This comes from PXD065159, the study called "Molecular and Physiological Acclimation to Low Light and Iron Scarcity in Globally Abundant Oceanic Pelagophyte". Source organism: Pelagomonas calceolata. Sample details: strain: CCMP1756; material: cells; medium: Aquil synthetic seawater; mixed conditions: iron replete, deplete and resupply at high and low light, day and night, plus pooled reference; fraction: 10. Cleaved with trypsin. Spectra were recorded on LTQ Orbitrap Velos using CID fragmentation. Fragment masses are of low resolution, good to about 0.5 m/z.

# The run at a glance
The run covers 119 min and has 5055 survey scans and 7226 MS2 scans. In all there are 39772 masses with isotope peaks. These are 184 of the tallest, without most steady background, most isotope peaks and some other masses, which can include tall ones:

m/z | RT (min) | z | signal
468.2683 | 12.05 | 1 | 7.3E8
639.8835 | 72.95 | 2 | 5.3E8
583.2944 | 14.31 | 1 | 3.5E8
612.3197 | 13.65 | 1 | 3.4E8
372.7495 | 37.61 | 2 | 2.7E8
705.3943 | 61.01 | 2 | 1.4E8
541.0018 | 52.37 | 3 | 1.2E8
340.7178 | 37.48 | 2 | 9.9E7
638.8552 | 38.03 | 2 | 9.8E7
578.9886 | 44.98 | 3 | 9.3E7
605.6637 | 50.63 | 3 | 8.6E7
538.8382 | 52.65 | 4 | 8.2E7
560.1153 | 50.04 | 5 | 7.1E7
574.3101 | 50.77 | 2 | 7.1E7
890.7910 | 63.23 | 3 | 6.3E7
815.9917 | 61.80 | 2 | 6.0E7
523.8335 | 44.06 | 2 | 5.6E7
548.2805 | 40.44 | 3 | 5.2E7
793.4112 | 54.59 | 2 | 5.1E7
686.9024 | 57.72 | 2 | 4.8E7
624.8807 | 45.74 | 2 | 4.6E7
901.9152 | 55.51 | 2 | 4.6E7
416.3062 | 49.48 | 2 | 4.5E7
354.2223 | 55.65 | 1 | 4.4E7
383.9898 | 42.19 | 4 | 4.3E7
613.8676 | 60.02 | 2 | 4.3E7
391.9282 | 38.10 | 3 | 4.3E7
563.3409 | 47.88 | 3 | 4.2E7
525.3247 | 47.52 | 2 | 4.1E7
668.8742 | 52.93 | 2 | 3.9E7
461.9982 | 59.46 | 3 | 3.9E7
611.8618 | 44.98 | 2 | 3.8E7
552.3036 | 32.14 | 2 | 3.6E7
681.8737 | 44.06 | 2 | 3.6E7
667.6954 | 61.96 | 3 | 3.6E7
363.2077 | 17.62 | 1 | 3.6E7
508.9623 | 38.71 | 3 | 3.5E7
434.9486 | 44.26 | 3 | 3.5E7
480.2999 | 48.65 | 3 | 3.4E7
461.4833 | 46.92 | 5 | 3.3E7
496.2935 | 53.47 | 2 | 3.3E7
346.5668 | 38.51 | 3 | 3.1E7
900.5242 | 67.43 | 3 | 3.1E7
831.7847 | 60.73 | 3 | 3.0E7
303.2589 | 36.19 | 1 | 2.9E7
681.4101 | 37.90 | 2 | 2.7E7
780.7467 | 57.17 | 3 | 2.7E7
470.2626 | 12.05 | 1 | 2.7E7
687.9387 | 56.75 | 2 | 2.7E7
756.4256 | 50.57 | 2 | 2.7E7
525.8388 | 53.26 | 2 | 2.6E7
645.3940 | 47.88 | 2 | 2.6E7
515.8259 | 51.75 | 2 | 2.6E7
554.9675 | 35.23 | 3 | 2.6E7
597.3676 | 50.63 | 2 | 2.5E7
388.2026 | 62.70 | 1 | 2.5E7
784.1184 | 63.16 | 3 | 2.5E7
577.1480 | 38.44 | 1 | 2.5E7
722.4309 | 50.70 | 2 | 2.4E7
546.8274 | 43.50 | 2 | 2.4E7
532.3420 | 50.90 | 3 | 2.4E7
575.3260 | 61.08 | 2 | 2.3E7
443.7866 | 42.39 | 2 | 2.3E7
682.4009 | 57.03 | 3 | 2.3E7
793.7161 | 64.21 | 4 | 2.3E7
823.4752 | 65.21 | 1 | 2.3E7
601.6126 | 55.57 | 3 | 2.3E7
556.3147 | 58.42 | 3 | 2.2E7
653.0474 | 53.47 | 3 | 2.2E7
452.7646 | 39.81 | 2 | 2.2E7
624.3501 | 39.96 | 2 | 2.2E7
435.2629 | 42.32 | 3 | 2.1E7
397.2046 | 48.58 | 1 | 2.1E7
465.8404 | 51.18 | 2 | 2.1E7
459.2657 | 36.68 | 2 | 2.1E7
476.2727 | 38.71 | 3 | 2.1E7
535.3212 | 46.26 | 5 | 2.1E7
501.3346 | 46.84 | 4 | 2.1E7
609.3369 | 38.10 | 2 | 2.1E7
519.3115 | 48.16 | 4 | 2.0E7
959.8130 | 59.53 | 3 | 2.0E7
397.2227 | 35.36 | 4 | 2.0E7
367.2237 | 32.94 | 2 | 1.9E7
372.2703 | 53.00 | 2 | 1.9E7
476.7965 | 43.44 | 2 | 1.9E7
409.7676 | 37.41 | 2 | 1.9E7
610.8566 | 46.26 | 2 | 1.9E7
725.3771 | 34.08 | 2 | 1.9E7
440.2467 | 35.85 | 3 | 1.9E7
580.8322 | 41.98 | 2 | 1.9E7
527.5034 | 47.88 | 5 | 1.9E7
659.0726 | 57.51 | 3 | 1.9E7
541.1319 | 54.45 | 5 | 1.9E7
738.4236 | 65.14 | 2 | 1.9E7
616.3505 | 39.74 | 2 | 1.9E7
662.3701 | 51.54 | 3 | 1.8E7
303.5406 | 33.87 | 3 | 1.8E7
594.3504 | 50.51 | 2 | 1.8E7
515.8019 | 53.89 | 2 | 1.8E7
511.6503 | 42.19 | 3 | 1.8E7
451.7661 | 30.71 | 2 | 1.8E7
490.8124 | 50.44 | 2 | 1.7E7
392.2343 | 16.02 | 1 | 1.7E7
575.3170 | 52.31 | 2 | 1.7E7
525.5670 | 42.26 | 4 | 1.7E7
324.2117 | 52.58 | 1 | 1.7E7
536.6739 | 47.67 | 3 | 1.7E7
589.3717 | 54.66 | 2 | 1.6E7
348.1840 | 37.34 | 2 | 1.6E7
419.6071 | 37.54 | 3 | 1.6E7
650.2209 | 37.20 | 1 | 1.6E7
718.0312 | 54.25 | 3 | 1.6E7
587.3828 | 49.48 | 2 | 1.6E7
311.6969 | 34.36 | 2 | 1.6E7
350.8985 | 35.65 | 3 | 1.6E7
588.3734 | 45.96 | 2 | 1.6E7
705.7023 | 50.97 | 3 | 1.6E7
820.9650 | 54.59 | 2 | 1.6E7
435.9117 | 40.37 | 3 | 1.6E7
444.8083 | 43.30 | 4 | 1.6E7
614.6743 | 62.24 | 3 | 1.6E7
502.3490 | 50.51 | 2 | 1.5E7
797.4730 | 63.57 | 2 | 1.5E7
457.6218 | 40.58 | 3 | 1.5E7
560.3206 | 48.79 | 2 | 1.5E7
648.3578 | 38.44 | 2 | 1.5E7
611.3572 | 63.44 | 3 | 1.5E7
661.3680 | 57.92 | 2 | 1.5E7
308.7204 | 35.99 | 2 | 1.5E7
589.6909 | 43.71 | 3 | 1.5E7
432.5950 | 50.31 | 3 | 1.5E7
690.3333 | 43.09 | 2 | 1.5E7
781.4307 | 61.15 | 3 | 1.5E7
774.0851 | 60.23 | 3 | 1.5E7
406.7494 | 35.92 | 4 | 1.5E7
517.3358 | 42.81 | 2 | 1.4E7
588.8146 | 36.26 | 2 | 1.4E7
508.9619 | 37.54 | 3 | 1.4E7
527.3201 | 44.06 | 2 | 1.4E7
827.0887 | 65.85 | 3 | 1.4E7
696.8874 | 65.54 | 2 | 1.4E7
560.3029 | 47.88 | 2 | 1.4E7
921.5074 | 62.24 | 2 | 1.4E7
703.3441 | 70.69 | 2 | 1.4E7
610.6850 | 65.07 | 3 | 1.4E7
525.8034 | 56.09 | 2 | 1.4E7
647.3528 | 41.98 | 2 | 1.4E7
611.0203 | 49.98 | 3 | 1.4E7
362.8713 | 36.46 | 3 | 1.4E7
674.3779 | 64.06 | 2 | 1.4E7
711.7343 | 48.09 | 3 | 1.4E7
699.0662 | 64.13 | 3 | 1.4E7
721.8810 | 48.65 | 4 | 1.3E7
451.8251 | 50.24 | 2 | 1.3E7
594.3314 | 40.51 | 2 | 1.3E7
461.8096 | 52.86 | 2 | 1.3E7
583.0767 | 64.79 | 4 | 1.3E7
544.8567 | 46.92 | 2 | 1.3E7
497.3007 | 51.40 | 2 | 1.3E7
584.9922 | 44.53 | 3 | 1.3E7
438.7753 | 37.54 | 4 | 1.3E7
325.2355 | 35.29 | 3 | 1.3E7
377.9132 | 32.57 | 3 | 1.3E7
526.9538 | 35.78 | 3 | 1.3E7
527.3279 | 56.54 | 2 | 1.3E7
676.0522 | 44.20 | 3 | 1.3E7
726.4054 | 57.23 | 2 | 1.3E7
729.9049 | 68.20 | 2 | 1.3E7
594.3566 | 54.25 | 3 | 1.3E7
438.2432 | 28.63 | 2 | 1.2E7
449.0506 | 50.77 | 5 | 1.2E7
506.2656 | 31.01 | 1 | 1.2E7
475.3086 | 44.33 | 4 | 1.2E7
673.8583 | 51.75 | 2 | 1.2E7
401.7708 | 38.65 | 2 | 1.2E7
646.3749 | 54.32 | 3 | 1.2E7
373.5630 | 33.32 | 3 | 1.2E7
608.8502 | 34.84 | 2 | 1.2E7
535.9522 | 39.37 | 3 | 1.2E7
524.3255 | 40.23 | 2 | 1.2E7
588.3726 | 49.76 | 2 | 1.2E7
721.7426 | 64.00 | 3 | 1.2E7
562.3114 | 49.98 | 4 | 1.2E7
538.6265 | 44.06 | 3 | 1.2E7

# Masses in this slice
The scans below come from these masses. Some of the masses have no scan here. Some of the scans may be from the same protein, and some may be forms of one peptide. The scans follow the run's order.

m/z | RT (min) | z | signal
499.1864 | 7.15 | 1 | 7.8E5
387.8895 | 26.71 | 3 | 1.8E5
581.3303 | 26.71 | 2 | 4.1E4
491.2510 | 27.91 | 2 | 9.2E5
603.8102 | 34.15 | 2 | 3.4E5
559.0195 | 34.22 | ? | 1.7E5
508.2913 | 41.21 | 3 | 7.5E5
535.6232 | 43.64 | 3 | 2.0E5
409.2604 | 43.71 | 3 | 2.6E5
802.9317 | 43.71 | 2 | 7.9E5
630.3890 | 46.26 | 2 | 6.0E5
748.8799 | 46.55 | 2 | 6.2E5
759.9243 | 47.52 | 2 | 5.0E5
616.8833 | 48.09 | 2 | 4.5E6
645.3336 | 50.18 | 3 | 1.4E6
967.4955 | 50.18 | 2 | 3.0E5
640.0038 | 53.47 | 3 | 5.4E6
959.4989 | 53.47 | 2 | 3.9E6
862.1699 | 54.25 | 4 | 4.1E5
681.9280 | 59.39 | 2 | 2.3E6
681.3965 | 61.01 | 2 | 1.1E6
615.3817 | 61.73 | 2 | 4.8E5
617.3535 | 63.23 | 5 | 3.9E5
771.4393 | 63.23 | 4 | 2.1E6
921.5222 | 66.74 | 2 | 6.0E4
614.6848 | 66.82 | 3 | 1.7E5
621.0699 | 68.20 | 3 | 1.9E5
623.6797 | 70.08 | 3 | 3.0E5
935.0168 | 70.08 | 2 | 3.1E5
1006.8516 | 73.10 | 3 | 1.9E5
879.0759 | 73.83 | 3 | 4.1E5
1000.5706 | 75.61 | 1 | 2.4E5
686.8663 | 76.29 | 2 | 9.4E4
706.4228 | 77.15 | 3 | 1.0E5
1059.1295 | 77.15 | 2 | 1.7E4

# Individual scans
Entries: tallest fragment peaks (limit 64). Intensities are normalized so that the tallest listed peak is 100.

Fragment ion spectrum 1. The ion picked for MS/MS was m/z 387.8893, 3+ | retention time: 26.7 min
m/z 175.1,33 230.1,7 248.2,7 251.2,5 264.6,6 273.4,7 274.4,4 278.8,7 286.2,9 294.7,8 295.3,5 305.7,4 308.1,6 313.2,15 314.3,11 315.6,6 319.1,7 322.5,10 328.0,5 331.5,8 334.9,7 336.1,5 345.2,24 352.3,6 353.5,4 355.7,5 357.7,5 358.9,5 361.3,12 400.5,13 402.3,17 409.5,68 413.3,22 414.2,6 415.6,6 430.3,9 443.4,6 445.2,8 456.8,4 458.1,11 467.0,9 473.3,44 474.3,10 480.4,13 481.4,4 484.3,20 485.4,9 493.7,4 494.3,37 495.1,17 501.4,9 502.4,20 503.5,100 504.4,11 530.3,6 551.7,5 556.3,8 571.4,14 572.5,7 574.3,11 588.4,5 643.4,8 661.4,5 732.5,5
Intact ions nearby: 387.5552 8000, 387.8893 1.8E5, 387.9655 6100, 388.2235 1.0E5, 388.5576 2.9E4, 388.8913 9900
What it could be:
#1 (+229.16)-DGATSAVRR 98%
Annotation: 175.1 is y1; 251.2 is y4^2; 294.7 is y5^2; 313.2 is y2-H2O; 345.2 is b1; 402.3 is b2; 409.5 is y8^2; 413.3 is y3-NH3; 414.2 is y3-NH3 isotope; 430.3 is y3; 445.2 is a3; 473.3 is b3; 474.3 is b3 isotope; 484.3 is y4-NH3; 485.4 is y4-NH3 isotope; 494.3 is b8^2; 501.4 is y4; 556.3 is b4-H2O; 571.4 is y5-NH3; 574.3 is b4; 588.4 is y5; 643.4 is b5-H2O; 661.4 is b5; 732.5 is b6

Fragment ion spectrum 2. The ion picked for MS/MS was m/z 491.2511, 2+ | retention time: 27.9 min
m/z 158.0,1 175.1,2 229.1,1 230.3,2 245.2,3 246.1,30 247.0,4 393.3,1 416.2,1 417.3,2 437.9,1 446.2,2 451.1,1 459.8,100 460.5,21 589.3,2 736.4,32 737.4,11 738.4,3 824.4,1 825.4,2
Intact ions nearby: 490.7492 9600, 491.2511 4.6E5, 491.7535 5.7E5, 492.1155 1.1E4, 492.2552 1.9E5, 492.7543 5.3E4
What it could be:
#1 (+229.16)-YGGGGDAR 90%
Annotation: 175.1 is y1; 246.1 is y2; 736.4 is b6; 737.4 is b6 isotope

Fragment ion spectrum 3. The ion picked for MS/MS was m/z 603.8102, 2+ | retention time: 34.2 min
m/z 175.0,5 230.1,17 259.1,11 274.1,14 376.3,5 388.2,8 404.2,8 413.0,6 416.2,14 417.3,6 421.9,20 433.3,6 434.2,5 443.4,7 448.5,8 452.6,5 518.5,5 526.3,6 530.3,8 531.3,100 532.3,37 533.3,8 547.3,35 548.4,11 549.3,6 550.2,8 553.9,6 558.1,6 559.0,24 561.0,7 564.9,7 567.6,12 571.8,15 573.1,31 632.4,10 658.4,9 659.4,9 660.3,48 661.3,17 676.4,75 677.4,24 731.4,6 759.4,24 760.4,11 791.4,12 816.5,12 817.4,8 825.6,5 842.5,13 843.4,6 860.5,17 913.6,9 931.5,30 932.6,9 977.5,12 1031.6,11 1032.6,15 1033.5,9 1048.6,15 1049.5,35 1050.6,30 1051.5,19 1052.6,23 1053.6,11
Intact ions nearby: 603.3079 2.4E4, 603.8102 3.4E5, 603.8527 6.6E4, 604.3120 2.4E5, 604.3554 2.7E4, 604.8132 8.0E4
What it could be:
#1 (+229.16)-GEDEVTATR 99%
Annotation: 175.0 is y1; 274.1 is y5^2; 388.2 is a2; 416.2 is b2; 530.3 is y5-NH3; 531.3 is b3; 532.3 is b3 isotope; 547.3 is y5; 548.4 is y5 isotope; 632.4 is a4; 658.4 is y6-H2O; 660.3 is b4; 661.3 is b4 isotope; 676.4 is y6; 677.4 is y6 isotope; 731.4 is a5; 759.4 is b5; 760.4 is b5 isotope; 791.4 is y7; 842.5 is b6-H2O; 843.4 is b6-H2O isotope; 860.5 is b6; 913.6 is b7-H2O; 931.5 is b7; 932.6 is b7 isotope; 1032.6 is b8; 1033.5 is b8 isotope

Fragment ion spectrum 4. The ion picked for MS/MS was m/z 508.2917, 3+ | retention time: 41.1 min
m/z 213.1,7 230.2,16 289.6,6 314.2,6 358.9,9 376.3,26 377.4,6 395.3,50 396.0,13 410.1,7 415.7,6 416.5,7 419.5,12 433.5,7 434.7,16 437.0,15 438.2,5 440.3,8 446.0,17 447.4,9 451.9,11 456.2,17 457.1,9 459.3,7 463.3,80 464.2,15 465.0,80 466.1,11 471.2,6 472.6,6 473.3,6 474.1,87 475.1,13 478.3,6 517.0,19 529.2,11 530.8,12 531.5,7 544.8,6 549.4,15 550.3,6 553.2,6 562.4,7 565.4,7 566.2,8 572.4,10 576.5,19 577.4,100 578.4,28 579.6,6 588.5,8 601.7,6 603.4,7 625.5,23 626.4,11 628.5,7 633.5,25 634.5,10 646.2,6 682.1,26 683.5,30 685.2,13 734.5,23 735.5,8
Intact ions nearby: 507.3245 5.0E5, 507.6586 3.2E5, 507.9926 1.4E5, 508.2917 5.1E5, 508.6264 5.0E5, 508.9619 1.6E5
What it could be: unidentified

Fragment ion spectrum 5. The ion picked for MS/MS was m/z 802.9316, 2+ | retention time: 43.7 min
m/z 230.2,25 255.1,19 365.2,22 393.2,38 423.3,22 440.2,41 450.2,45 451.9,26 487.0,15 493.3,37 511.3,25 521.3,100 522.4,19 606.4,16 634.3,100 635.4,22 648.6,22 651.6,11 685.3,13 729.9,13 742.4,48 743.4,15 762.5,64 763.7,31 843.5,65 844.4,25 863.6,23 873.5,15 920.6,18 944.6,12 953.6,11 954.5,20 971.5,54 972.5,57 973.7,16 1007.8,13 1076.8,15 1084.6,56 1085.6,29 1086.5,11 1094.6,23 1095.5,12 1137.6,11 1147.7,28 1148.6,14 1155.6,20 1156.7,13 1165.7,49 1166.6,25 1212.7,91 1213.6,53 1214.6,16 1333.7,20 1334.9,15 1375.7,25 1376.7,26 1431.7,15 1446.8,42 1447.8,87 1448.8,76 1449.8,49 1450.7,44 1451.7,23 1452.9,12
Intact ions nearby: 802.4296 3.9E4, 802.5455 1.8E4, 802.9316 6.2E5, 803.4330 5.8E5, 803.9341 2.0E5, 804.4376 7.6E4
What it could be:
#1 (+229.16)-YGALQTGSSAPAPR 99%
Annotation: 255.1 is y2-NH3; 365.2 is a1; 393.2 is b1; 423.3 is y4-NH3; 440.2 is y4; 450.2 is b2; 493.3 is a3; 511.3 is y5; 521.3 is b3; 522.4 is b3 isotope; 606.4 is a4; 634.3 is b4; 635.4 is b4 isotope; 685.3 is y7; 742.4 is y8; 743.4 is y8 isotope; 762.5 is b5; 843.5 is y9; 844.4 is y9 isotope; 863.6 is b6; 920.6 is b7; 954.5 is y10-NH3; 971.5 is y10; 1084.6 is y11; 1085.6 is y11 isotope; 1094.6 is b9; 1095.5 is b9 isotope; 1137.6 is y12-H2O or a10; 1147.7 is b10-H2O; 1155.6 is y12; 1156.7 is y12 isotope; 1165.7 is b10; 1166.6 is b10 isotope; 1212.7 is y13; 1213.6 is y13 isotope; 1333.7 is b12; 1334.9 is b12 isotope

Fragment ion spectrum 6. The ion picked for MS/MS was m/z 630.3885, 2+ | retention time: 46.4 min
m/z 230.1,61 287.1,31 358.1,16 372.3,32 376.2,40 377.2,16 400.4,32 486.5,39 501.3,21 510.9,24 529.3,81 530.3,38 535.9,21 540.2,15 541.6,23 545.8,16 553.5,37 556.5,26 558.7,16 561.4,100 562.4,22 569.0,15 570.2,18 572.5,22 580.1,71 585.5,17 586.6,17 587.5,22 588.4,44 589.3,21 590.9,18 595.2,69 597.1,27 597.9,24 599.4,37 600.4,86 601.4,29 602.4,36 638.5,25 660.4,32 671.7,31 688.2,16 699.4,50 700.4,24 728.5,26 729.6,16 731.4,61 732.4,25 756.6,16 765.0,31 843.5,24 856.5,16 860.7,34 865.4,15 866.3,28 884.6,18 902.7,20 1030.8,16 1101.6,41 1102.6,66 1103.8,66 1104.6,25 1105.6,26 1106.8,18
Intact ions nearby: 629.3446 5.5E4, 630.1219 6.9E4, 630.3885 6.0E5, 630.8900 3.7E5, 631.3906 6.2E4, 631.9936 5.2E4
What it could be:
#1 (+229.16)-GLEAVGQK(+229.16) 99%
Annotation: 287.1 is b1; 372.3 is a2; 376.2 is y1; 400.4 is b2; 501.3 is a3; 529.3 is b3; 530.3 is b3 isotope; 561.4 is y3; 562.4 is y3 isotope; 600.4 is b4; 601.4 is b4 isotope; 660.4 is y4; 699.4 is b5; 700.4 is b5 isotope; 731.4 is y5; 732.4 is y5 isotope; 756.6 is b6; 856.5 is a7; 860.7 is y6; 884.6 is b7

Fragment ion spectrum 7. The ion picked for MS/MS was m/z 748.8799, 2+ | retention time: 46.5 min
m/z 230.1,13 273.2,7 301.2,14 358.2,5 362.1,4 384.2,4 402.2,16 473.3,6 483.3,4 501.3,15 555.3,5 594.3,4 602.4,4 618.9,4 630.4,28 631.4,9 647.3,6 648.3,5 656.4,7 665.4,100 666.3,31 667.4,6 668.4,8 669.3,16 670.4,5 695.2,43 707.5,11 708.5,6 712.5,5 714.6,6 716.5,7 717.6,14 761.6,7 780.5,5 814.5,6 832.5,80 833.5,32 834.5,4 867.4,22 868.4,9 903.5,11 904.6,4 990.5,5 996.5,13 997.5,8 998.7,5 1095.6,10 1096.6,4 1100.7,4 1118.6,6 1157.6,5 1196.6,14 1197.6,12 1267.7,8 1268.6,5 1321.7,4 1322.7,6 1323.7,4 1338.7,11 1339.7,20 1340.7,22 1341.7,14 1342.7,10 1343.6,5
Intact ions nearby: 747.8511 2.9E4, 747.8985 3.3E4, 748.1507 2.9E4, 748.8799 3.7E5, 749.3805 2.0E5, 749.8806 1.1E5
What it could be:
#1 (+229.16)-ATVESDASQFGR 99%
Annotation: 273.2 is a1; 301.2 is b1; 362.1 is y3-NH3; 384.2 is b2-H2O; 402.2 is b2; 473.3 is a3; 483.3 is b3-H2O; 501.3 is b3; 594.3 is y5; 602.4 is a4; 630.4 is b4; 631.4 is b4 isotope; 647.3 is y6-H2O; 665.4 is y6; 666.3 is y6 isotope; 717.6 is b5; 780.5 is y7; 814.5 is b6-H2O; 832.5 is b6; 833.5 is b6 isotope; 867.4 is y8; 868.4 is y8 isotope; 903.5 is b7; 904.6 is b7 isotope; 990.5 is b8; 996.5 is y9; 997.5 is y9 isotope; 1095.6 is y10; 1096.6 is y10 isotope; 1100.7 is b9-H2O; 1118.6 is b9; 1196.6 is y11; 1197.6 is y11 isotope; 1322.7 is b11; 1323.7 is b11 isotope

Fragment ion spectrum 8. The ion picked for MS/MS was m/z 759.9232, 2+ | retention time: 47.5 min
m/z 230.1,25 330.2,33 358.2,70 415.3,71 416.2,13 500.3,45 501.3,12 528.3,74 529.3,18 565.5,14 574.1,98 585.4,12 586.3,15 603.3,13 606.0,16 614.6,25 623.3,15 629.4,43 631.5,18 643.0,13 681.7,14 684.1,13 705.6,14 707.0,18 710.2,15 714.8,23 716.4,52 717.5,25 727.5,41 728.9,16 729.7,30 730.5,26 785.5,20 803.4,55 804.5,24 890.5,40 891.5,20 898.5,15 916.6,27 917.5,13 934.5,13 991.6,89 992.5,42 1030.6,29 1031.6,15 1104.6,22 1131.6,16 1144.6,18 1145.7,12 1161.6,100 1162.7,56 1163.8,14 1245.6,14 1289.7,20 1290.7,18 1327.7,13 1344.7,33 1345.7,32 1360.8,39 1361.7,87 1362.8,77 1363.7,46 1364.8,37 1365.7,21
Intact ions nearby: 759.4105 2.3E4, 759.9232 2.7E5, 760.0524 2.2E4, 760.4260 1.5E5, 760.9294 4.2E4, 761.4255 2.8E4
What it could be:
#1 (+229.16)-QGITSSLNNTVR 99%
Annotation: 330.2 is a1; 358.2 is b1; 415.3 is b2; 416.2 is b2 isotope; 500.3 is a3; 528.3 is b3; 529.3 is b3 isotope; 586.3 is y5-NH3; 603.3 is y5; 629.4 is b4; 716.4 is y6 or b5; 785.5 is b6-H2O or y7-H2O; 803.4 is y7; 804.5 is y7 isotope; 890.5 is y8; 891.5 is y8 isotope; 898.5 is b7-H2O; 916.6 is b7; 917.5 is b7 isotope; 991.6 is y9; 992.5 is y9 isotope; 1030.6 is b8; 1031.6 is b8 isotope; 1104.6 is y10; 1144.6 is b9; 1145.7 is b9 isotope; 1161.6 is y11; 1162.7 is y11 isotope; 1245.6 is b10; 1327.7 is b11-NH3; 1344.7 is b11; 1345.7 is b11 isotope

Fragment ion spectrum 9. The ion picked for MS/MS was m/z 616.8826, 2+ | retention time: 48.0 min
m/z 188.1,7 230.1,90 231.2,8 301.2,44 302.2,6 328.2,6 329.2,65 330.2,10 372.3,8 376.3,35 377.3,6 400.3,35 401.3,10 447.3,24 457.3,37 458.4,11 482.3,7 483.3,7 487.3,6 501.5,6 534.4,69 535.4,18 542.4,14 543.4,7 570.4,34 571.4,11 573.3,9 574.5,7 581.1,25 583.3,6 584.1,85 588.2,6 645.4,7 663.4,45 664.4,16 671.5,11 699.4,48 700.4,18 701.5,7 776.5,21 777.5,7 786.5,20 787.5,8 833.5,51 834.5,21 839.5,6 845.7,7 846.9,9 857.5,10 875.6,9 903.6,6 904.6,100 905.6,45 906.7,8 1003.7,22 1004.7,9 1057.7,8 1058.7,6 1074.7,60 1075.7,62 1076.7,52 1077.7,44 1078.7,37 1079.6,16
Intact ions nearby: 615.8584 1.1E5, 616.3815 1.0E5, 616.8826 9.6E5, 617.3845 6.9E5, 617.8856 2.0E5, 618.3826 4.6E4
What it could be:
#1 (+229.16)-VAGLESAK(+229.16) 99%
Annotation: 301.2 is a1; 329.2 is b1; 372.3 is a2; 376.3 is y1; 377.3 is y1 isotope; 400.3 is b2; 401.3 is b2 isotope; 447.3 is y2; 457.3 is b3; 458.4 is b3 isotope; 534.4 is y3; 535.4 is y3 isotope; 542.4 is a4; 570.4 is b4; 571.4 is b4 isotope; 645.4 is y4-H2O; 663.4 is y4; 664.4 is y4 isotope; 699.4 is b5; 700.4 is b5 isotope; 776.5 is y5; 777.5 is y5 isotope; 786.5 is b6; 787.5 is b6 isotope; 833.5 is y6; 834.5 is y6 isotope; 839.5 is b7-H2O; 857.5 is b7; 904.6 is y7; 905.6 is y7 isotope

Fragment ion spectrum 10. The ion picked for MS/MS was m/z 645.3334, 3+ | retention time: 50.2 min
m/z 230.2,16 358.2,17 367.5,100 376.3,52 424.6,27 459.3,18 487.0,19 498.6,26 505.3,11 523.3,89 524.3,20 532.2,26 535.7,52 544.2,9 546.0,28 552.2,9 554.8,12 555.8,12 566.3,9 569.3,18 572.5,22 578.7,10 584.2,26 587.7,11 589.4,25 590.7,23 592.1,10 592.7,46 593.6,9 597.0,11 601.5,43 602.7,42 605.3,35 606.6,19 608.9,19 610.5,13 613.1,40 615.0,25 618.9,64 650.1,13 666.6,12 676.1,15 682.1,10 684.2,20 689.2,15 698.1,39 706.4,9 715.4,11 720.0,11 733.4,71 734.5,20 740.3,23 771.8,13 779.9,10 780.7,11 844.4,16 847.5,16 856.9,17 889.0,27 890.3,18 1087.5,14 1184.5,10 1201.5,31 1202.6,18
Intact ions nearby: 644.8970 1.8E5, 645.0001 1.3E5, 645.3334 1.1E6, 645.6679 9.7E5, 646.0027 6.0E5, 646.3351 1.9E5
What it could be:
#1 (+229.16)-MGNTPNQDNPLM(+15.99)K(+229.16) 99%
Annotation: 358.2 is y1-H2O; 367.5 is y4^2; 376.3 is y1; 487.0 is b7^2; 505.3 is y2-H2O; 523.3 is y2; 524.3 is y2 isotope; 532.2 is b3; 544.2 is b8^2; 546.0 is y7^2; 601.5 is b9^2; 602.7 is y8^2; 605.3 is a4; 650.1 is b10^2; 706.4 is b11^2; 715.4 is y4-H2O; 733.4 is y4; 734.5 is y4 isotope; 779.9 is b12^2; 844.4 is b6; 847.5 is y5; 1087.5 is b8; 1201.5 is b9; 1202.6 is b9 isotope

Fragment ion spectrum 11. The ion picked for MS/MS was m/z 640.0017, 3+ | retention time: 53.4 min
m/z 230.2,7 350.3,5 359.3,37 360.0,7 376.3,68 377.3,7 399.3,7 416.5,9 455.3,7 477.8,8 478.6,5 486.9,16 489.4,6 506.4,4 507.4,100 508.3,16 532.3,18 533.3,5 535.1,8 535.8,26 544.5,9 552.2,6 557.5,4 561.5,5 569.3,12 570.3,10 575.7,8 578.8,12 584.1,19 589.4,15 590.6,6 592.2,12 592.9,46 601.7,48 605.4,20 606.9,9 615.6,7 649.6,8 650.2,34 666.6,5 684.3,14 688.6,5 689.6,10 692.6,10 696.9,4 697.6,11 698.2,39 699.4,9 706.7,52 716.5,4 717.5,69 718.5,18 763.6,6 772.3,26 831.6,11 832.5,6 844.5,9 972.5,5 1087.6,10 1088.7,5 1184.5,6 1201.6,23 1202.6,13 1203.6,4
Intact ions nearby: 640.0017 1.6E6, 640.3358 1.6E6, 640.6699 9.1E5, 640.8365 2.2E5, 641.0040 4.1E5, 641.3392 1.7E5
Against scan 10, this peptide measures about 16.00 Da lighter. The peaks in common include scan 10's b7^2, b8, b8^2, b9, b9^2, b10^2, b11^2 and y1. Moved by the same mass, divided by the ion's charge: scan 10's b12^2 to 772.3, y2 to 507.4, y4 to 717.5, y5 to 831.6.
What it could be:
#1 (+229.16)-MGNTPNQDNPLMK(+229.16) 99%
Annotation: 359.3 is y4^2 or y1-NH3; 376.3 is y1; 377.3 is y1 isotope; 416.5 is y5^2; 477.8 is b7-H2O^2; 486.9 is b7^2; 489.4 is y2-H2O; 507.4 is y2; 508.3 is y2 isotope; 532.3 is b3; 533.3 is b3 isotope; 544.5 is b8^2; 592.2 is b9-H2O^2; 601.7 is b9^2; 605.4 is a4; 650.2 is b10^2; 697.6 is b11-H2O^2; 706.7 is b11^2; 717.5 is y4; 718.5 is y4 isotope; 772.3 is b12^2; 831.6 is y5; 832.5 is y5 isotope; 844.5 is b6; 972.5 is b7; 1087.6 is b8; 1088.7 is b8 isotope; 1201.6 is b9; 1202.6 is b9 isotope

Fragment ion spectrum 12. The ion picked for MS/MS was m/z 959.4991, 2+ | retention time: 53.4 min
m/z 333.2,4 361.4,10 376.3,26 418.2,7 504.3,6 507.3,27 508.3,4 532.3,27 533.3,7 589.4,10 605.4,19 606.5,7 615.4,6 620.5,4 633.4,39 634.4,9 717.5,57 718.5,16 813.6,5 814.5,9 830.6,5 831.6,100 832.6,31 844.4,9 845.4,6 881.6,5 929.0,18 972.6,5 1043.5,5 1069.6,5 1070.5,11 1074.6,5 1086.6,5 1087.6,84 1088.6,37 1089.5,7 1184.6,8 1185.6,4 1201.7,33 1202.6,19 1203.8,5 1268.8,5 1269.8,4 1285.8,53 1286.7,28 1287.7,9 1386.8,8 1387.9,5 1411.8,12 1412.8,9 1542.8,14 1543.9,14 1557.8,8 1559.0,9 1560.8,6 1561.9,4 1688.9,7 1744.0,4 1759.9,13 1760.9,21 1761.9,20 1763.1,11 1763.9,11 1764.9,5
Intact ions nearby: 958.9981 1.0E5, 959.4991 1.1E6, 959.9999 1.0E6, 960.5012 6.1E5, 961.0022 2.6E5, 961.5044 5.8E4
Same neutral mass as scan 11, at another charge and at about the same time. Recurring here: scan 11's b6, b7, b8, b9, y1, y2, y4 and y5.
What it could be:
#1 (+229.16)-MGNTPNQDNPLMK(+229.16) 99%
Annotation: 333.2 is a1; 361.4 is b1; 376.3 is y1; 418.2 is b2; 504.3 is a3; 507.3 is y2; 508.3 is y2 isotope; 532.3 is b3; 533.3 is b3 isotope; 605.4 is a4; 615.4 is b4-H2O; 620.5 is y3; 633.4 is b4; 634.4 is b4 isotope; 717.5 is y4; 718.5 is y4 isotope; 813.6 is y5-H2O; 814.5 is y5-NH3; 831.6 is y5; 832.6 is y5 isotope; 844.4 is b6; 845.4 is b6 isotope; 972.6 is b7; 1069.6 is b8-H2O; 1070.5 is b8-NH3; 1074.6 is y7; 1087.6 is b8; 1088.6 is b8 isotope; 1184.6 is b9-NH3; 1185.6 is b9-NH3 isotope; 1201.7 is b9; 1202.6 is b9 isotope; 1268.8 is y9-NH3; 1269.8 is y9-NH3 isotope; 1285.8 is y9; 1286.7 is y9 isotope; 1386.8 is y10; 1387.9 is y10 isotope; 1411.8 is b11; 1412.8 is b11 isotope; 1542.8 is b12; 1543.9 is b12 isotope; 1557.8 is y12; 1559.0 is y12 isotope

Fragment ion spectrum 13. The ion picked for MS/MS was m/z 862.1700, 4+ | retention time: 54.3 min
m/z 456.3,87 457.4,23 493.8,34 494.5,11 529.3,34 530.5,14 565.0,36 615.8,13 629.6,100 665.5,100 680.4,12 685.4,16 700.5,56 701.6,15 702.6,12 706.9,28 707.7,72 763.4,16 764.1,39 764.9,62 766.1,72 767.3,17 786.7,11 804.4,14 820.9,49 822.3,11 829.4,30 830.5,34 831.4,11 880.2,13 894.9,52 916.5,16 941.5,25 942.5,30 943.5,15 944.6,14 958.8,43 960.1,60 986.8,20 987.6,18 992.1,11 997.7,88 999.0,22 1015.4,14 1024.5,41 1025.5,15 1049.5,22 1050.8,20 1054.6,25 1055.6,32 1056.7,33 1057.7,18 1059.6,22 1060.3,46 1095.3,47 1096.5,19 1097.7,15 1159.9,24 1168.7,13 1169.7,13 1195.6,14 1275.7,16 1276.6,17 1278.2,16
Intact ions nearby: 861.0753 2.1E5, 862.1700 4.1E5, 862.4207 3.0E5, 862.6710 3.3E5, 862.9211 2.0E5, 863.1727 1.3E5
What it could be:
#1 (+229.16)-RAEAEAEAAEAAEEEEGAEK(+229.16)TDEDPLAR 99%
Annotation: 456.3 is y4; 493.8 is b7^2; 529.3 is b8^2; 565.0 is b9^2; 629.6 is b10^2; 700.5 is y6 or b12^2; 706.9 is y17^3; 764.9 is b13^2; 766.1 is y12^2; 829.4 is b14^2 or a6; 830.5 is y13^2; 894.9 is y14^2; 916.5 is y8; 958.8 is b16^2; 997.7 is b24^3; 1024.5 is y16^2; 1059.6 is y17^2; 1095.3 is y18^2; 1159.9 is y19^2; 1195.6 is y20^2

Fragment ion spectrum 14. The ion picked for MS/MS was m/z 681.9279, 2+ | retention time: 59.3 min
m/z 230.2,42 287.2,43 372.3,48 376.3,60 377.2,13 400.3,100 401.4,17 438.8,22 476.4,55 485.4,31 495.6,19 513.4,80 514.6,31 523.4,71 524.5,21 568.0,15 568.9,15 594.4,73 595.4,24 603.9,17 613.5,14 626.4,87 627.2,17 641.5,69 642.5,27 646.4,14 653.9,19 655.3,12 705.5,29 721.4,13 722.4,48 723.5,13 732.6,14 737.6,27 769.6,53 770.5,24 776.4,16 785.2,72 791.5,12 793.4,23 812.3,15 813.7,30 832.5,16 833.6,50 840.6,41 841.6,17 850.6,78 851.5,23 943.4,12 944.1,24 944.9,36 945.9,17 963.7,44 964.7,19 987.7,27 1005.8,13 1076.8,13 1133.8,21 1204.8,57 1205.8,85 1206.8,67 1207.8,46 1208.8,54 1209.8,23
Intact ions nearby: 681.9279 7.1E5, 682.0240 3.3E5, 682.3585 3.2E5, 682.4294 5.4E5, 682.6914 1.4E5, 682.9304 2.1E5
What it could be:
#1 (+229.16)-GLIQQAFK(+229.16) 99%
Annotation: 287.2 is b1; 372.3 is a2; 376.3 is y1; 377.2 is y1 isotope; 400.3 is b2; 401.4 is b2 isotope; 485.4 is a3; 513.4 is b3; 514.6 is b3 isotope; 523.4 is y2; 524.5 is y2 isotope; 594.4 is y3; 595.4 is y3 isotope; 613.5 is a4; 641.5 is b4; 642.5 is b4 isotope; 722.4 is y4; 723.5 is y4 isotope; 769.6 is b5; 770.5 is b5 isotope; 832.5 is y5-H2O; 840.6 is b6; 841.6 is b6 isotope; 850.6 is y5; 851.5 is y5 isotope; 963.7 is y6; 964.7 is y6 isotope; 987.7 is b7; 1076.8 is y7

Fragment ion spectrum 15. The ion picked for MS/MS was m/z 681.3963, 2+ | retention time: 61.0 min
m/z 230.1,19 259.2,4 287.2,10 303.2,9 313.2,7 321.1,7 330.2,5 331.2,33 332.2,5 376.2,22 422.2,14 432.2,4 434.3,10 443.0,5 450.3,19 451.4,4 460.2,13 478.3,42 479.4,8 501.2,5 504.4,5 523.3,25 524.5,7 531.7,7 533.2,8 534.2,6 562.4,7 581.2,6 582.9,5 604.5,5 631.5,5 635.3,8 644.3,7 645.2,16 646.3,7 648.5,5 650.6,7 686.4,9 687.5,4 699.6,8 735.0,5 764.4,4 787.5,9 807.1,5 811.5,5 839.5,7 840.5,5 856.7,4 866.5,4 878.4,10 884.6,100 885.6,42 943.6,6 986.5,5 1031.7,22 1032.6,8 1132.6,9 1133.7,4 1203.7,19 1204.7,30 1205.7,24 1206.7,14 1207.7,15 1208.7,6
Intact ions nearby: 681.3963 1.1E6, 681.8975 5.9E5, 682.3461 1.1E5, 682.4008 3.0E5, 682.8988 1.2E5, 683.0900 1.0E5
What it could be:
#1 (+229.16)-TFPTYFK(+229.16) 99%
Annotation: 303.2 is a1; 331.2 is b1; 376.2 is y1; 450.3 is a2; 460.2 is b2-H2O; 478.3 is b2; 479.4 is b2 isotope; 523.3 is y2; 524.5 is y2 isotope; 648.5 is a4; 686.4 is y3; 687.5 is y3 isotope; 787.5 is y4; 811.5 is a5; 839.5 is b5; 866.5 is y5-H2O; 884.6 is y5; 885.6 is y5 isotope; 986.5 is b6; 1031.7 is y6; 1032.6 is y6 isotope

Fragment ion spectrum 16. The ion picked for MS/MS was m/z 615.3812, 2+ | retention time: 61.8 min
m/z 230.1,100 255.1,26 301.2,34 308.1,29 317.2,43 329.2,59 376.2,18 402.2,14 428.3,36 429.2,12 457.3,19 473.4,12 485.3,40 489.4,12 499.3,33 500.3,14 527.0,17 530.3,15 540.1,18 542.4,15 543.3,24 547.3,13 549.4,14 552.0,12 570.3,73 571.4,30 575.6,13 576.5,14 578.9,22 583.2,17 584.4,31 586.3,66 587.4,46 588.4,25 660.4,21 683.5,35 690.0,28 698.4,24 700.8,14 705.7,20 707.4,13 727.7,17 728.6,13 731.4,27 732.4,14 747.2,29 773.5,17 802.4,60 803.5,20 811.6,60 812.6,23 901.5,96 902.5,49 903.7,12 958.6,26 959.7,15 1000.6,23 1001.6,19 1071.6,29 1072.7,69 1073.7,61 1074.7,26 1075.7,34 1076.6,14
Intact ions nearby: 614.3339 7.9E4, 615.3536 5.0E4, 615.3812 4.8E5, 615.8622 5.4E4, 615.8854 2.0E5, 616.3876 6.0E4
What it could be:
#1 (+229.16)-VVAALQFPR 99%
Annotation: 301.2 is a1; 329.2 is b1; 402.2 is y3-NH3 or y7^2; 428.3 is b2; 429.2 is b2 isotope; 499.3 is b3; 500.3 is b3 isotope; 542.4 is a4; 547.3 is y4; 570.3 is b4; 571.4 is b4 isotope; 660.4 is y5; 683.5 is b5; 731.4 is y6; 732.4 is y6 isotope; 802.4 is y7; 803.5 is y7 isotope; 811.6 is b6; 812.6 is b6 isotope; 901.5 is y8; 902.5 is y8 isotope; 958.6 is b7; 959.7 is b7 isotope

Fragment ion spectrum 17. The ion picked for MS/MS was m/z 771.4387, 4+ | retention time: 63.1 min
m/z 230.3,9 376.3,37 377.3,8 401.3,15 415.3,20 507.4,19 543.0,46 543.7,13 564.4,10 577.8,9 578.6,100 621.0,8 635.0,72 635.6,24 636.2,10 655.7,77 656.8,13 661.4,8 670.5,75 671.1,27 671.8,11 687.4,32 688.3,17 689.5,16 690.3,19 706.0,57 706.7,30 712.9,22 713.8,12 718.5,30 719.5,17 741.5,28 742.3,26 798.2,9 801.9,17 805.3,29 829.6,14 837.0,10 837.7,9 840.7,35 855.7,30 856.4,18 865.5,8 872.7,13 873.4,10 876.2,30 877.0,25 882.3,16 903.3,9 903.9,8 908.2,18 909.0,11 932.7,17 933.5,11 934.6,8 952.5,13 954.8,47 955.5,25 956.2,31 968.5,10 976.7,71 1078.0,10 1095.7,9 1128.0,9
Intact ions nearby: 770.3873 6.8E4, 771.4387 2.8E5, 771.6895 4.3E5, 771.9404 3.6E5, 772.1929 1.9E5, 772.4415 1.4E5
What it could be:
#1 (+229.16)-GK(+229.16)GGAPSAALAAAIDK(+229.16)SFGSM(+15.99)DK(+229.16) 99%
Annotation: 376.3 is y1; 377.3 is y1 isotope; 415.3 is b5^2; 507.4 is b7^2; 543.0 is b8^2; 578.6 is b9^2; 635.0 is b10^2; 670.5 is b11^2; 687.4 is y8^2; 706.0 is b12^2; 741.5 is b13^2 or b4-NH3; 798.2 is b14^2; 829.6 is b5; 837.0 is y11^2; 855.7 is b15^2; 872.7 is y12^2; 908.2 is y13^2; 1078.0 is b17^2; 1128.0 is y18^2

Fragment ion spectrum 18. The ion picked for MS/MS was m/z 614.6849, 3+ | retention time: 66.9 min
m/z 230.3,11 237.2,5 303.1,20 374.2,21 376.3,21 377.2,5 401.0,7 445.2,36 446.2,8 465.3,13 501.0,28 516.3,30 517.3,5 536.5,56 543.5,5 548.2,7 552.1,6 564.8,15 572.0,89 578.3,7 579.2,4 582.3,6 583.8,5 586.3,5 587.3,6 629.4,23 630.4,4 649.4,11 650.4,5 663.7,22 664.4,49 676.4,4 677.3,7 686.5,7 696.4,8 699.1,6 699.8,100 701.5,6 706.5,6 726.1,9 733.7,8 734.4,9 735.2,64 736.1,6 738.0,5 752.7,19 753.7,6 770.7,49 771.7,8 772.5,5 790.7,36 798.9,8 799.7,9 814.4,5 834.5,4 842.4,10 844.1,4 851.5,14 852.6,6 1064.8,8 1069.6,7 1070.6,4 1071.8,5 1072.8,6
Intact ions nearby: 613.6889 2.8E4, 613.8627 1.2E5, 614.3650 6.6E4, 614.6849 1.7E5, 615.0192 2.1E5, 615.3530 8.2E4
What it could be:
#1 (+229.16)-LAGSATQAAAAALAAAGAR 90%
Annotation: 303.1 is y3; 374.2 is y4; 445.2 is y5; 446.2 is y5 isotope; 465.3 is b8^2; 501.0 is b9^2; 516.3 is y6; 517.3 is y6 isotope; 536.5 is b10^2; 572.0 is b11^2; 629.4 is y7 or b5; 663.7 is b13^2; 686.5 is y16^2; 699.8 is b14^2; 726.1 is b15-H2O^2; 735.2 is b15^2; 770.7 is b16^2; 834.5 is b18^2; 842.4 is y10

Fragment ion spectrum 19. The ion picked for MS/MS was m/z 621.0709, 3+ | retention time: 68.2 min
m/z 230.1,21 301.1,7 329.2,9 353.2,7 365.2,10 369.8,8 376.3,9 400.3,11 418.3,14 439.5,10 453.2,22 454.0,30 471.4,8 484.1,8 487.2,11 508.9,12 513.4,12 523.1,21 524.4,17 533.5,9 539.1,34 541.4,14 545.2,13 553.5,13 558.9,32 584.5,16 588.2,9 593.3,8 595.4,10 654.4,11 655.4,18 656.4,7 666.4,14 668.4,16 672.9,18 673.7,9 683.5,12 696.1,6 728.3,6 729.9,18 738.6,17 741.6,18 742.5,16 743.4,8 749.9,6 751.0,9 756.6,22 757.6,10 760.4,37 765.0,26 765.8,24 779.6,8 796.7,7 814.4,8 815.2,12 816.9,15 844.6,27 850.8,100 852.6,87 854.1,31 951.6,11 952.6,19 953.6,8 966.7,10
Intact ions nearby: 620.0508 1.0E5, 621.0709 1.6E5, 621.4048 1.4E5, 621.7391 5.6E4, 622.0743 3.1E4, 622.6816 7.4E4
What it could be:
#1 (+229.16)-LGALATPLVLAAPLRR 95%
Annotation: 400.3 is b2; 471.4 is b3; 484.1 is b8^2; 524.4 is y4-NH3 or b9-H2O^2; 533.5 is b9^2; 541.4 is y4; 553.5 is y10^2; 584.5 is b4; 655.4 is b5; 656.4 is b5 isotope; 683.5 is y6; 696.1 is y13^2; 738.6 is b6-H2O; 756.6 is b6; 757.6 is b6 isotope; 760.4 is y15^2; 779.6 is y7-NH3; 796.7 is y7; 966.7 is b8

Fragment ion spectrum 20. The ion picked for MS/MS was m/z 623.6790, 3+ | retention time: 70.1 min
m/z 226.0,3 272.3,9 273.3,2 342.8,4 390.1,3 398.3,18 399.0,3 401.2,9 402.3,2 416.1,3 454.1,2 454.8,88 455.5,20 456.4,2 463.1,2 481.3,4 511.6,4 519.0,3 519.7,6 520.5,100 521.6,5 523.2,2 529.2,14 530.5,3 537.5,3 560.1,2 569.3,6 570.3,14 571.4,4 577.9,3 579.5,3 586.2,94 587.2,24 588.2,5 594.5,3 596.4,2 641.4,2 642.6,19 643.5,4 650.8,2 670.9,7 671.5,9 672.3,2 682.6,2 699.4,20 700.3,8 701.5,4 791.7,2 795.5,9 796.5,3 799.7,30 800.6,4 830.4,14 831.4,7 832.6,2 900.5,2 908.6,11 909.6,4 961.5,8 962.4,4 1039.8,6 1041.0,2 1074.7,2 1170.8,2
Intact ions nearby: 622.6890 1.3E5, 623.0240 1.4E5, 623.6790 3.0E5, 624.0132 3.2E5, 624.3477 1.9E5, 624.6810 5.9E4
What it could be:
#1 (+229.16)-LINPQLMMLGQEPR 99%
Annotation: 272.3 is y2; 398.3 is b5^2; 401.2 is y3; 402.3 is y3 isotope; 454.8 is b6^2; 481.3 is y8^2; 520.5 is b7^2; 529.2 is y4; 569.3 is y5-NH3; 570.3 is b3; 571.4 is b3 isotope; 586.2 is y5 or b8^2; 642.6 is b9^2; 670.9 is b10^2; 699.4 is y6; 700.3 is y6 isotope; 795.5 is b5; 796.5 is b5 isotope; 799.7 is b12^2; 830.4 is y7; 831.4 is y7 isotope; 908.6 is b6; 909.6 is b6 isotope; 961.5 is y8; 962.4 is y8 isotope; 1074.7 is y9

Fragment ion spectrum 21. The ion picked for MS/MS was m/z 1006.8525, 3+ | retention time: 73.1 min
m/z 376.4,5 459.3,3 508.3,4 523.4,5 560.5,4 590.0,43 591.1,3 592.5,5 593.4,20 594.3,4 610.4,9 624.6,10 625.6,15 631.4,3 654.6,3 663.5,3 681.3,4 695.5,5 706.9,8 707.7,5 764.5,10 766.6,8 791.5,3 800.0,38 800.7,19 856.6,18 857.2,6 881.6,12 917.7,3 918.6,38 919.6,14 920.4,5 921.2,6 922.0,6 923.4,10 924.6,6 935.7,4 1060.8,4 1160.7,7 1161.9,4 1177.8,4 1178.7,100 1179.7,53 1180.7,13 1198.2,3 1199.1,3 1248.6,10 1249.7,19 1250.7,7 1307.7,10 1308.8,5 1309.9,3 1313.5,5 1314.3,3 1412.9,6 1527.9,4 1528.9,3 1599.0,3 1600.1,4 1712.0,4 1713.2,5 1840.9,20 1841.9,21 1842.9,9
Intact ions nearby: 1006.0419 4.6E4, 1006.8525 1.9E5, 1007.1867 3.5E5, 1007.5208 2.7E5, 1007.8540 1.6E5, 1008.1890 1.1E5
What it could be:
#1 (+229.16)-YSLPDLPYAYDALEPSIDAATM(+15.99)K(+229.16) 99%
Annotation: 376.4 is y1; 523.4 is y2; 590.0 is y9^2 or b8^2; 593.4 is b3; 594.3 is b3 isotope; 624.6 is y3; 625.6 is b9^2; 654.6 is y10^2; 695.5 is y4; 764.5 is b11^2; 766.6 is y5; 800.0 is b12^2; 856.6 is b13^2; 881.6 is y6; 918.6 is b6; 919.6 is b6 isotope; 1060.8 is b17-H2O^2; 1178.7 is y9 or b8; 1198.2 is b20^2; 1248.6 is b21^2; 1249.7 is b9; 1250.7 is b9 isotope; 1307.7 is y10; 1308.8 is y10 isotope; 1412.9 is b10; 1527.9 is b11; 1528.9 is b11 isotope; 1599.0 is b12; 1712.0 is b13; 1840.9 is y15 or b14

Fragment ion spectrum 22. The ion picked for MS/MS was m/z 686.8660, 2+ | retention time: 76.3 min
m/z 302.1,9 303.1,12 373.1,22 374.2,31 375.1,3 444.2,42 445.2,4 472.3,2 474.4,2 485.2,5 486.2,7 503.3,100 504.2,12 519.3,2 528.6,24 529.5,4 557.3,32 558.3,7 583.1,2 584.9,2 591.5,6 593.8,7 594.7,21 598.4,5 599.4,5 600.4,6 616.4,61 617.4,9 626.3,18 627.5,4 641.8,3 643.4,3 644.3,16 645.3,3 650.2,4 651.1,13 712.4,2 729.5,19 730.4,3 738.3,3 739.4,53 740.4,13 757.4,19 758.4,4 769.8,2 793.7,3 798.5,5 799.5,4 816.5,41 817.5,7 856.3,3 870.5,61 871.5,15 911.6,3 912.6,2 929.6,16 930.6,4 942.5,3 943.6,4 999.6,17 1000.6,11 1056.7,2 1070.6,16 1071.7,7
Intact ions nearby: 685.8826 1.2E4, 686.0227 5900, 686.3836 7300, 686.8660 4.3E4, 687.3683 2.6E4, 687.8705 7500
What it could be:
#1 (+42.01)-MQAALSLLEAQR 99%
Annotation: 302.1 is b2; 303.1 is y2; 373.1 is b3; 374.2 is y3; 375.1 is y3 isotope; 444.2 is b4; 445.2 is b4 isotope; 485.2 is y4-H2O; 486.2 is y4-NH3; 503.3 is y4; 504.2 is y4 isotope; 557.3 is b5; 558.3 is b5 isotope; 598.4 is y5-H2O; 599.4 is y5-NH3; 600.4 is y11^2; 616.4 is y5; 617.4 is y5 isotope; 626.3 is b6-H2O; 627.5 is b6-H2O isotope; 644.3 is b6; 645.3 is b6 isotope; 712.4 is y6-NH3; 729.5 is y6; 730.4 is y6 isotope; 739.4 is b7-H2O; 757.4 is b7; 758.4 is b7 isotope; 798.5 is y7-H2O; 816.5 is y7; 817.5 is y7 isotope; 870.5 is b8; 871.5 is b8 isotope; 911.6 is y8-H2O; 929.6 is y8; 930.6 is y8 isotope; 999.6 is b9; 1000.6 is y9; 1070.6 is b10

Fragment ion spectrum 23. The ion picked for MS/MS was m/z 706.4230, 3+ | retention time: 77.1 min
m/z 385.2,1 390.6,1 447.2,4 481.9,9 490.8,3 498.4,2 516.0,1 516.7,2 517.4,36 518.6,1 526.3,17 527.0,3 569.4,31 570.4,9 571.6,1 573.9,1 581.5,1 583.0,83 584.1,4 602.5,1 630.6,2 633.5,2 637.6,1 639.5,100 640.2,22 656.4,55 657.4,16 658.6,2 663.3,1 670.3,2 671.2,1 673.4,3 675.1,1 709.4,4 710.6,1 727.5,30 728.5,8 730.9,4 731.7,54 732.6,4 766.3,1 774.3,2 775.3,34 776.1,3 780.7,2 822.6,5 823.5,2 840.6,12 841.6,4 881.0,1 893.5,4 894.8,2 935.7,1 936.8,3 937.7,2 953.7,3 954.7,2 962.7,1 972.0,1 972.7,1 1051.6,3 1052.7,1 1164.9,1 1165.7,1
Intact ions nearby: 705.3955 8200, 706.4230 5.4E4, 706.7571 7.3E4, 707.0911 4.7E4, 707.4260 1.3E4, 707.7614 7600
What it could be:
#1 (+229.16)-TSSQFLSALLLASPLLAR 99%
Annotation: 490.8 is b7^2; 526.3 is b8^2; 569.4 is y5; 570.4 is y5 isotope; 583.0 is b9^2; 639.5 is b10^2; 656.4 is y6; 657.4 is y6 isotope; 709.4 is y7-H2O; 727.5 is y7; 728.5 is y7 isotope; 731.7 is b12^2; 775.3 is b13^2; 822.6 is y8-H2O; 840.6 is y8; 893.5 is b6; 936.8 is b16^2; 953.7 is y9; 954.7 is y9 isotope; 1051.6 is b8; 1052.7 is b8 isotope

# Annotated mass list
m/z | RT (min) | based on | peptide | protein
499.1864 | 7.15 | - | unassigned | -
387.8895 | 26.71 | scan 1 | (+229.16)-DGATSAVRR | Myosin motor domain-containing protein (A0A7S4E394)
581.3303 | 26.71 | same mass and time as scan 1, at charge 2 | (+229.16)-DGATSAVRR | Myosin motor domain-containing protein (A0A7S4E394)
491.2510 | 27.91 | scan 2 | (+229.16)-YGGGGDAR | W2 domain-containing protein (A0A8J2T1S9)
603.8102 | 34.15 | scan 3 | (+229.16)-GEDEVTATR | Uncharacterized protein (A0A8J2SG42)
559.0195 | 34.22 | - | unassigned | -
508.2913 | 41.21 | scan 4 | unassigned | -
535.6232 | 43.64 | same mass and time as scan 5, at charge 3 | (+229.16)-YGALQTGSSAPAPR | W2 domain-containing protein (A0A8J2T1S9)
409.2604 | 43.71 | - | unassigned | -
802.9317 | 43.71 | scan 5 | (+229.16)-YGALQTGSSAPAPR | W2 domain-containing protein (A0A8J2T1S9)
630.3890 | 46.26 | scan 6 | (+229.16)-GLEAVGQK(+229.16) | Myosin motor domain-containing protein (A0A7S4E394)
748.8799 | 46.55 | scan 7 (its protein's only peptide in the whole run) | (+229.16)-ATVESDASQFGR | Uncharacterized protein (A0A7S3ZTM3) (rests on one peptide)
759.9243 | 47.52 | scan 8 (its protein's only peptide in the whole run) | (+229.16)-QGITSSLNNTVR | SHOCT domain-containing protein (A0A8J2SQJ8) (rests on one peptide)
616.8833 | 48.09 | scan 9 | (+229.16)-VAGLESAK(+229.16) | W2 domain-containing protein (A0A8J2T1S9)
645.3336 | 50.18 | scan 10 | (+229.16)-MGNTPNQDNPLM(+15.99)K(+229.16) | Superoxide dismutase [Fe] (A0A8J2SSB3)
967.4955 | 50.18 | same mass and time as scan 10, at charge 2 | (+229.16)-MGNTPNQDNPLM(+15.99)K(+229.16) | Superoxide dismutase [Fe] (A0A8J2SSB3)
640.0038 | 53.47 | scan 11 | (+229.16)-MGNTPNQDNPLMK(+229.16) | Superoxide dismutase [Fe] (A0A8J2SSB3)
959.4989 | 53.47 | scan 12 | (+229.16)-MGNTPNQDNPLMK(+229.16) | Superoxide dismutase [Fe] (A0A8J2SSB3)
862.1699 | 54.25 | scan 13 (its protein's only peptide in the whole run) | (+229.16)-RAEAEAEAAEAAEEEEGAEK(+229.16)TDEDPLAR | Signal recognition particle receptor subunit alpha homolog (A0A7S4A0S0) (rests on one peptide)
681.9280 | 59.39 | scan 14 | (+229.16)-GLIQQAFK(+229.16) | W2 domain-containing protein (A0A8J2T1S9)
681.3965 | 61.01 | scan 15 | (+229.16)-TFPTYFK(+229.16) | 3-phosphoshikimate 1-carboxyvinyltransferase (A0A8J2WHE2)
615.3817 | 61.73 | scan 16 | (+229.16)-VVAALQFPR | Uncharacterized protein (A0A8J2SG42)
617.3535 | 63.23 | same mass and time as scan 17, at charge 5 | (+229.16)-GK(+229.16)GGAPSAALAAAIDK(+229.16)SFGSM(+15.99)DK(+229.16) | Superoxide dismutase [Fe] (A0A8J2SSB3)
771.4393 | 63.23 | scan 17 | (+229.16)-GK(+229.16)GGAPSAALAAAIDK(+229.16)SFGSM(+15.99)DK(+229.16) | Superoxide dismutase [Fe] (A0A8J2SSB3)
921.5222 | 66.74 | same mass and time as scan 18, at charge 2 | (+229.16)-LAGSATQAAAAALAAAGAR | Uncharacterized protein (A0A8J2SG42)
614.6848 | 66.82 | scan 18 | (+229.16)-LAGSATQAAAAALAAAGAR | Uncharacterized protein (A0A8J2SG42)
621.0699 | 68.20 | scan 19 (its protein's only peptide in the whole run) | (+229.16)-LGALATPLVLAAPLRR | Protein kinase domain-containing protein (A0A7S4E9B0) (rests on one peptide)
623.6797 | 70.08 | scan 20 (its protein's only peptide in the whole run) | (+229.16)-LINPQLMMLGQEPR | MPN domain-containing protein (A0A7S3ZUX7) (rests on one peptide)
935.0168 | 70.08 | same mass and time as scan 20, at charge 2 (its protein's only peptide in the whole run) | (+229.16)-LINPQLMMLGQEPR | MPN domain-containing protein (A0A7S3ZUX7) (rests on one peptide)
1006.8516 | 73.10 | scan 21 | (+229.16)-YSLPDLPYAYDALEPSIDAATM(+15.99)K(+229.16) | Superoxide dismutase [Fe] (A0A8J2SSB3)
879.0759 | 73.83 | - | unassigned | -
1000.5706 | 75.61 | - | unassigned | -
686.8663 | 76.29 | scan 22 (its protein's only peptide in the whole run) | (+42.01)-MQAALSLLEAQR | Bromo domain-containing protein (A0A8J2X769) (rests on one peptide)
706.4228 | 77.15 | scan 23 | (+229.16)-TSSQFLSALLLASPLLAR | 3-phosphoshikimate 1-carboxyvinyltransferase (A0A8J2WHE2)
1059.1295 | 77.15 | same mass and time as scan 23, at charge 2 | (+229.16)-TSSQFLSALLLASPLLAR | 3-phosphoshikimate 1-carboxyvinyltransferase (A0A8J2WHE2)

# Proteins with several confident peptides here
- Scans 1 and 6: 2 peptides of Myosin motor domain-containing protein (PCAL00307_LOCUS1750, A0A7S4E394). These scans cover residues 611-618 and 933-941 of its 1495 residues.
- Scans 2, 5, 9 and 14: 4 peptides of W2 domain-containing protein (PECAL_6P11520, A0A8J2T1S9). These scans cover residues 187-194, 223-236, 316-323 and 405-412 of its 486 residues.
- Scans 3, 16 and 18: 3 peptides of Uncharacterized protein (PECAL_2P24990, A0A8J2SG42). These scans cover residues 382-400, 481-489 and 636-644 of its 785 residues.
- Scans 10, 11, 12, 17 and 21: 3 peptides of Superoxide dismutase [Fe] (PECAL_4P05270, A0A8J2SSB3). These scans cover residues 73-95, 163-185 and 216-228 of its 286 residues.
- Scans 15 and 23: 2 peptides of 3-phosphoshikimate 1-carboxyvinyltransferase (PECAL_2P15870, A0A8J2WHE2). These scans cover residues 209-226 and 463-469 of its 498 residues.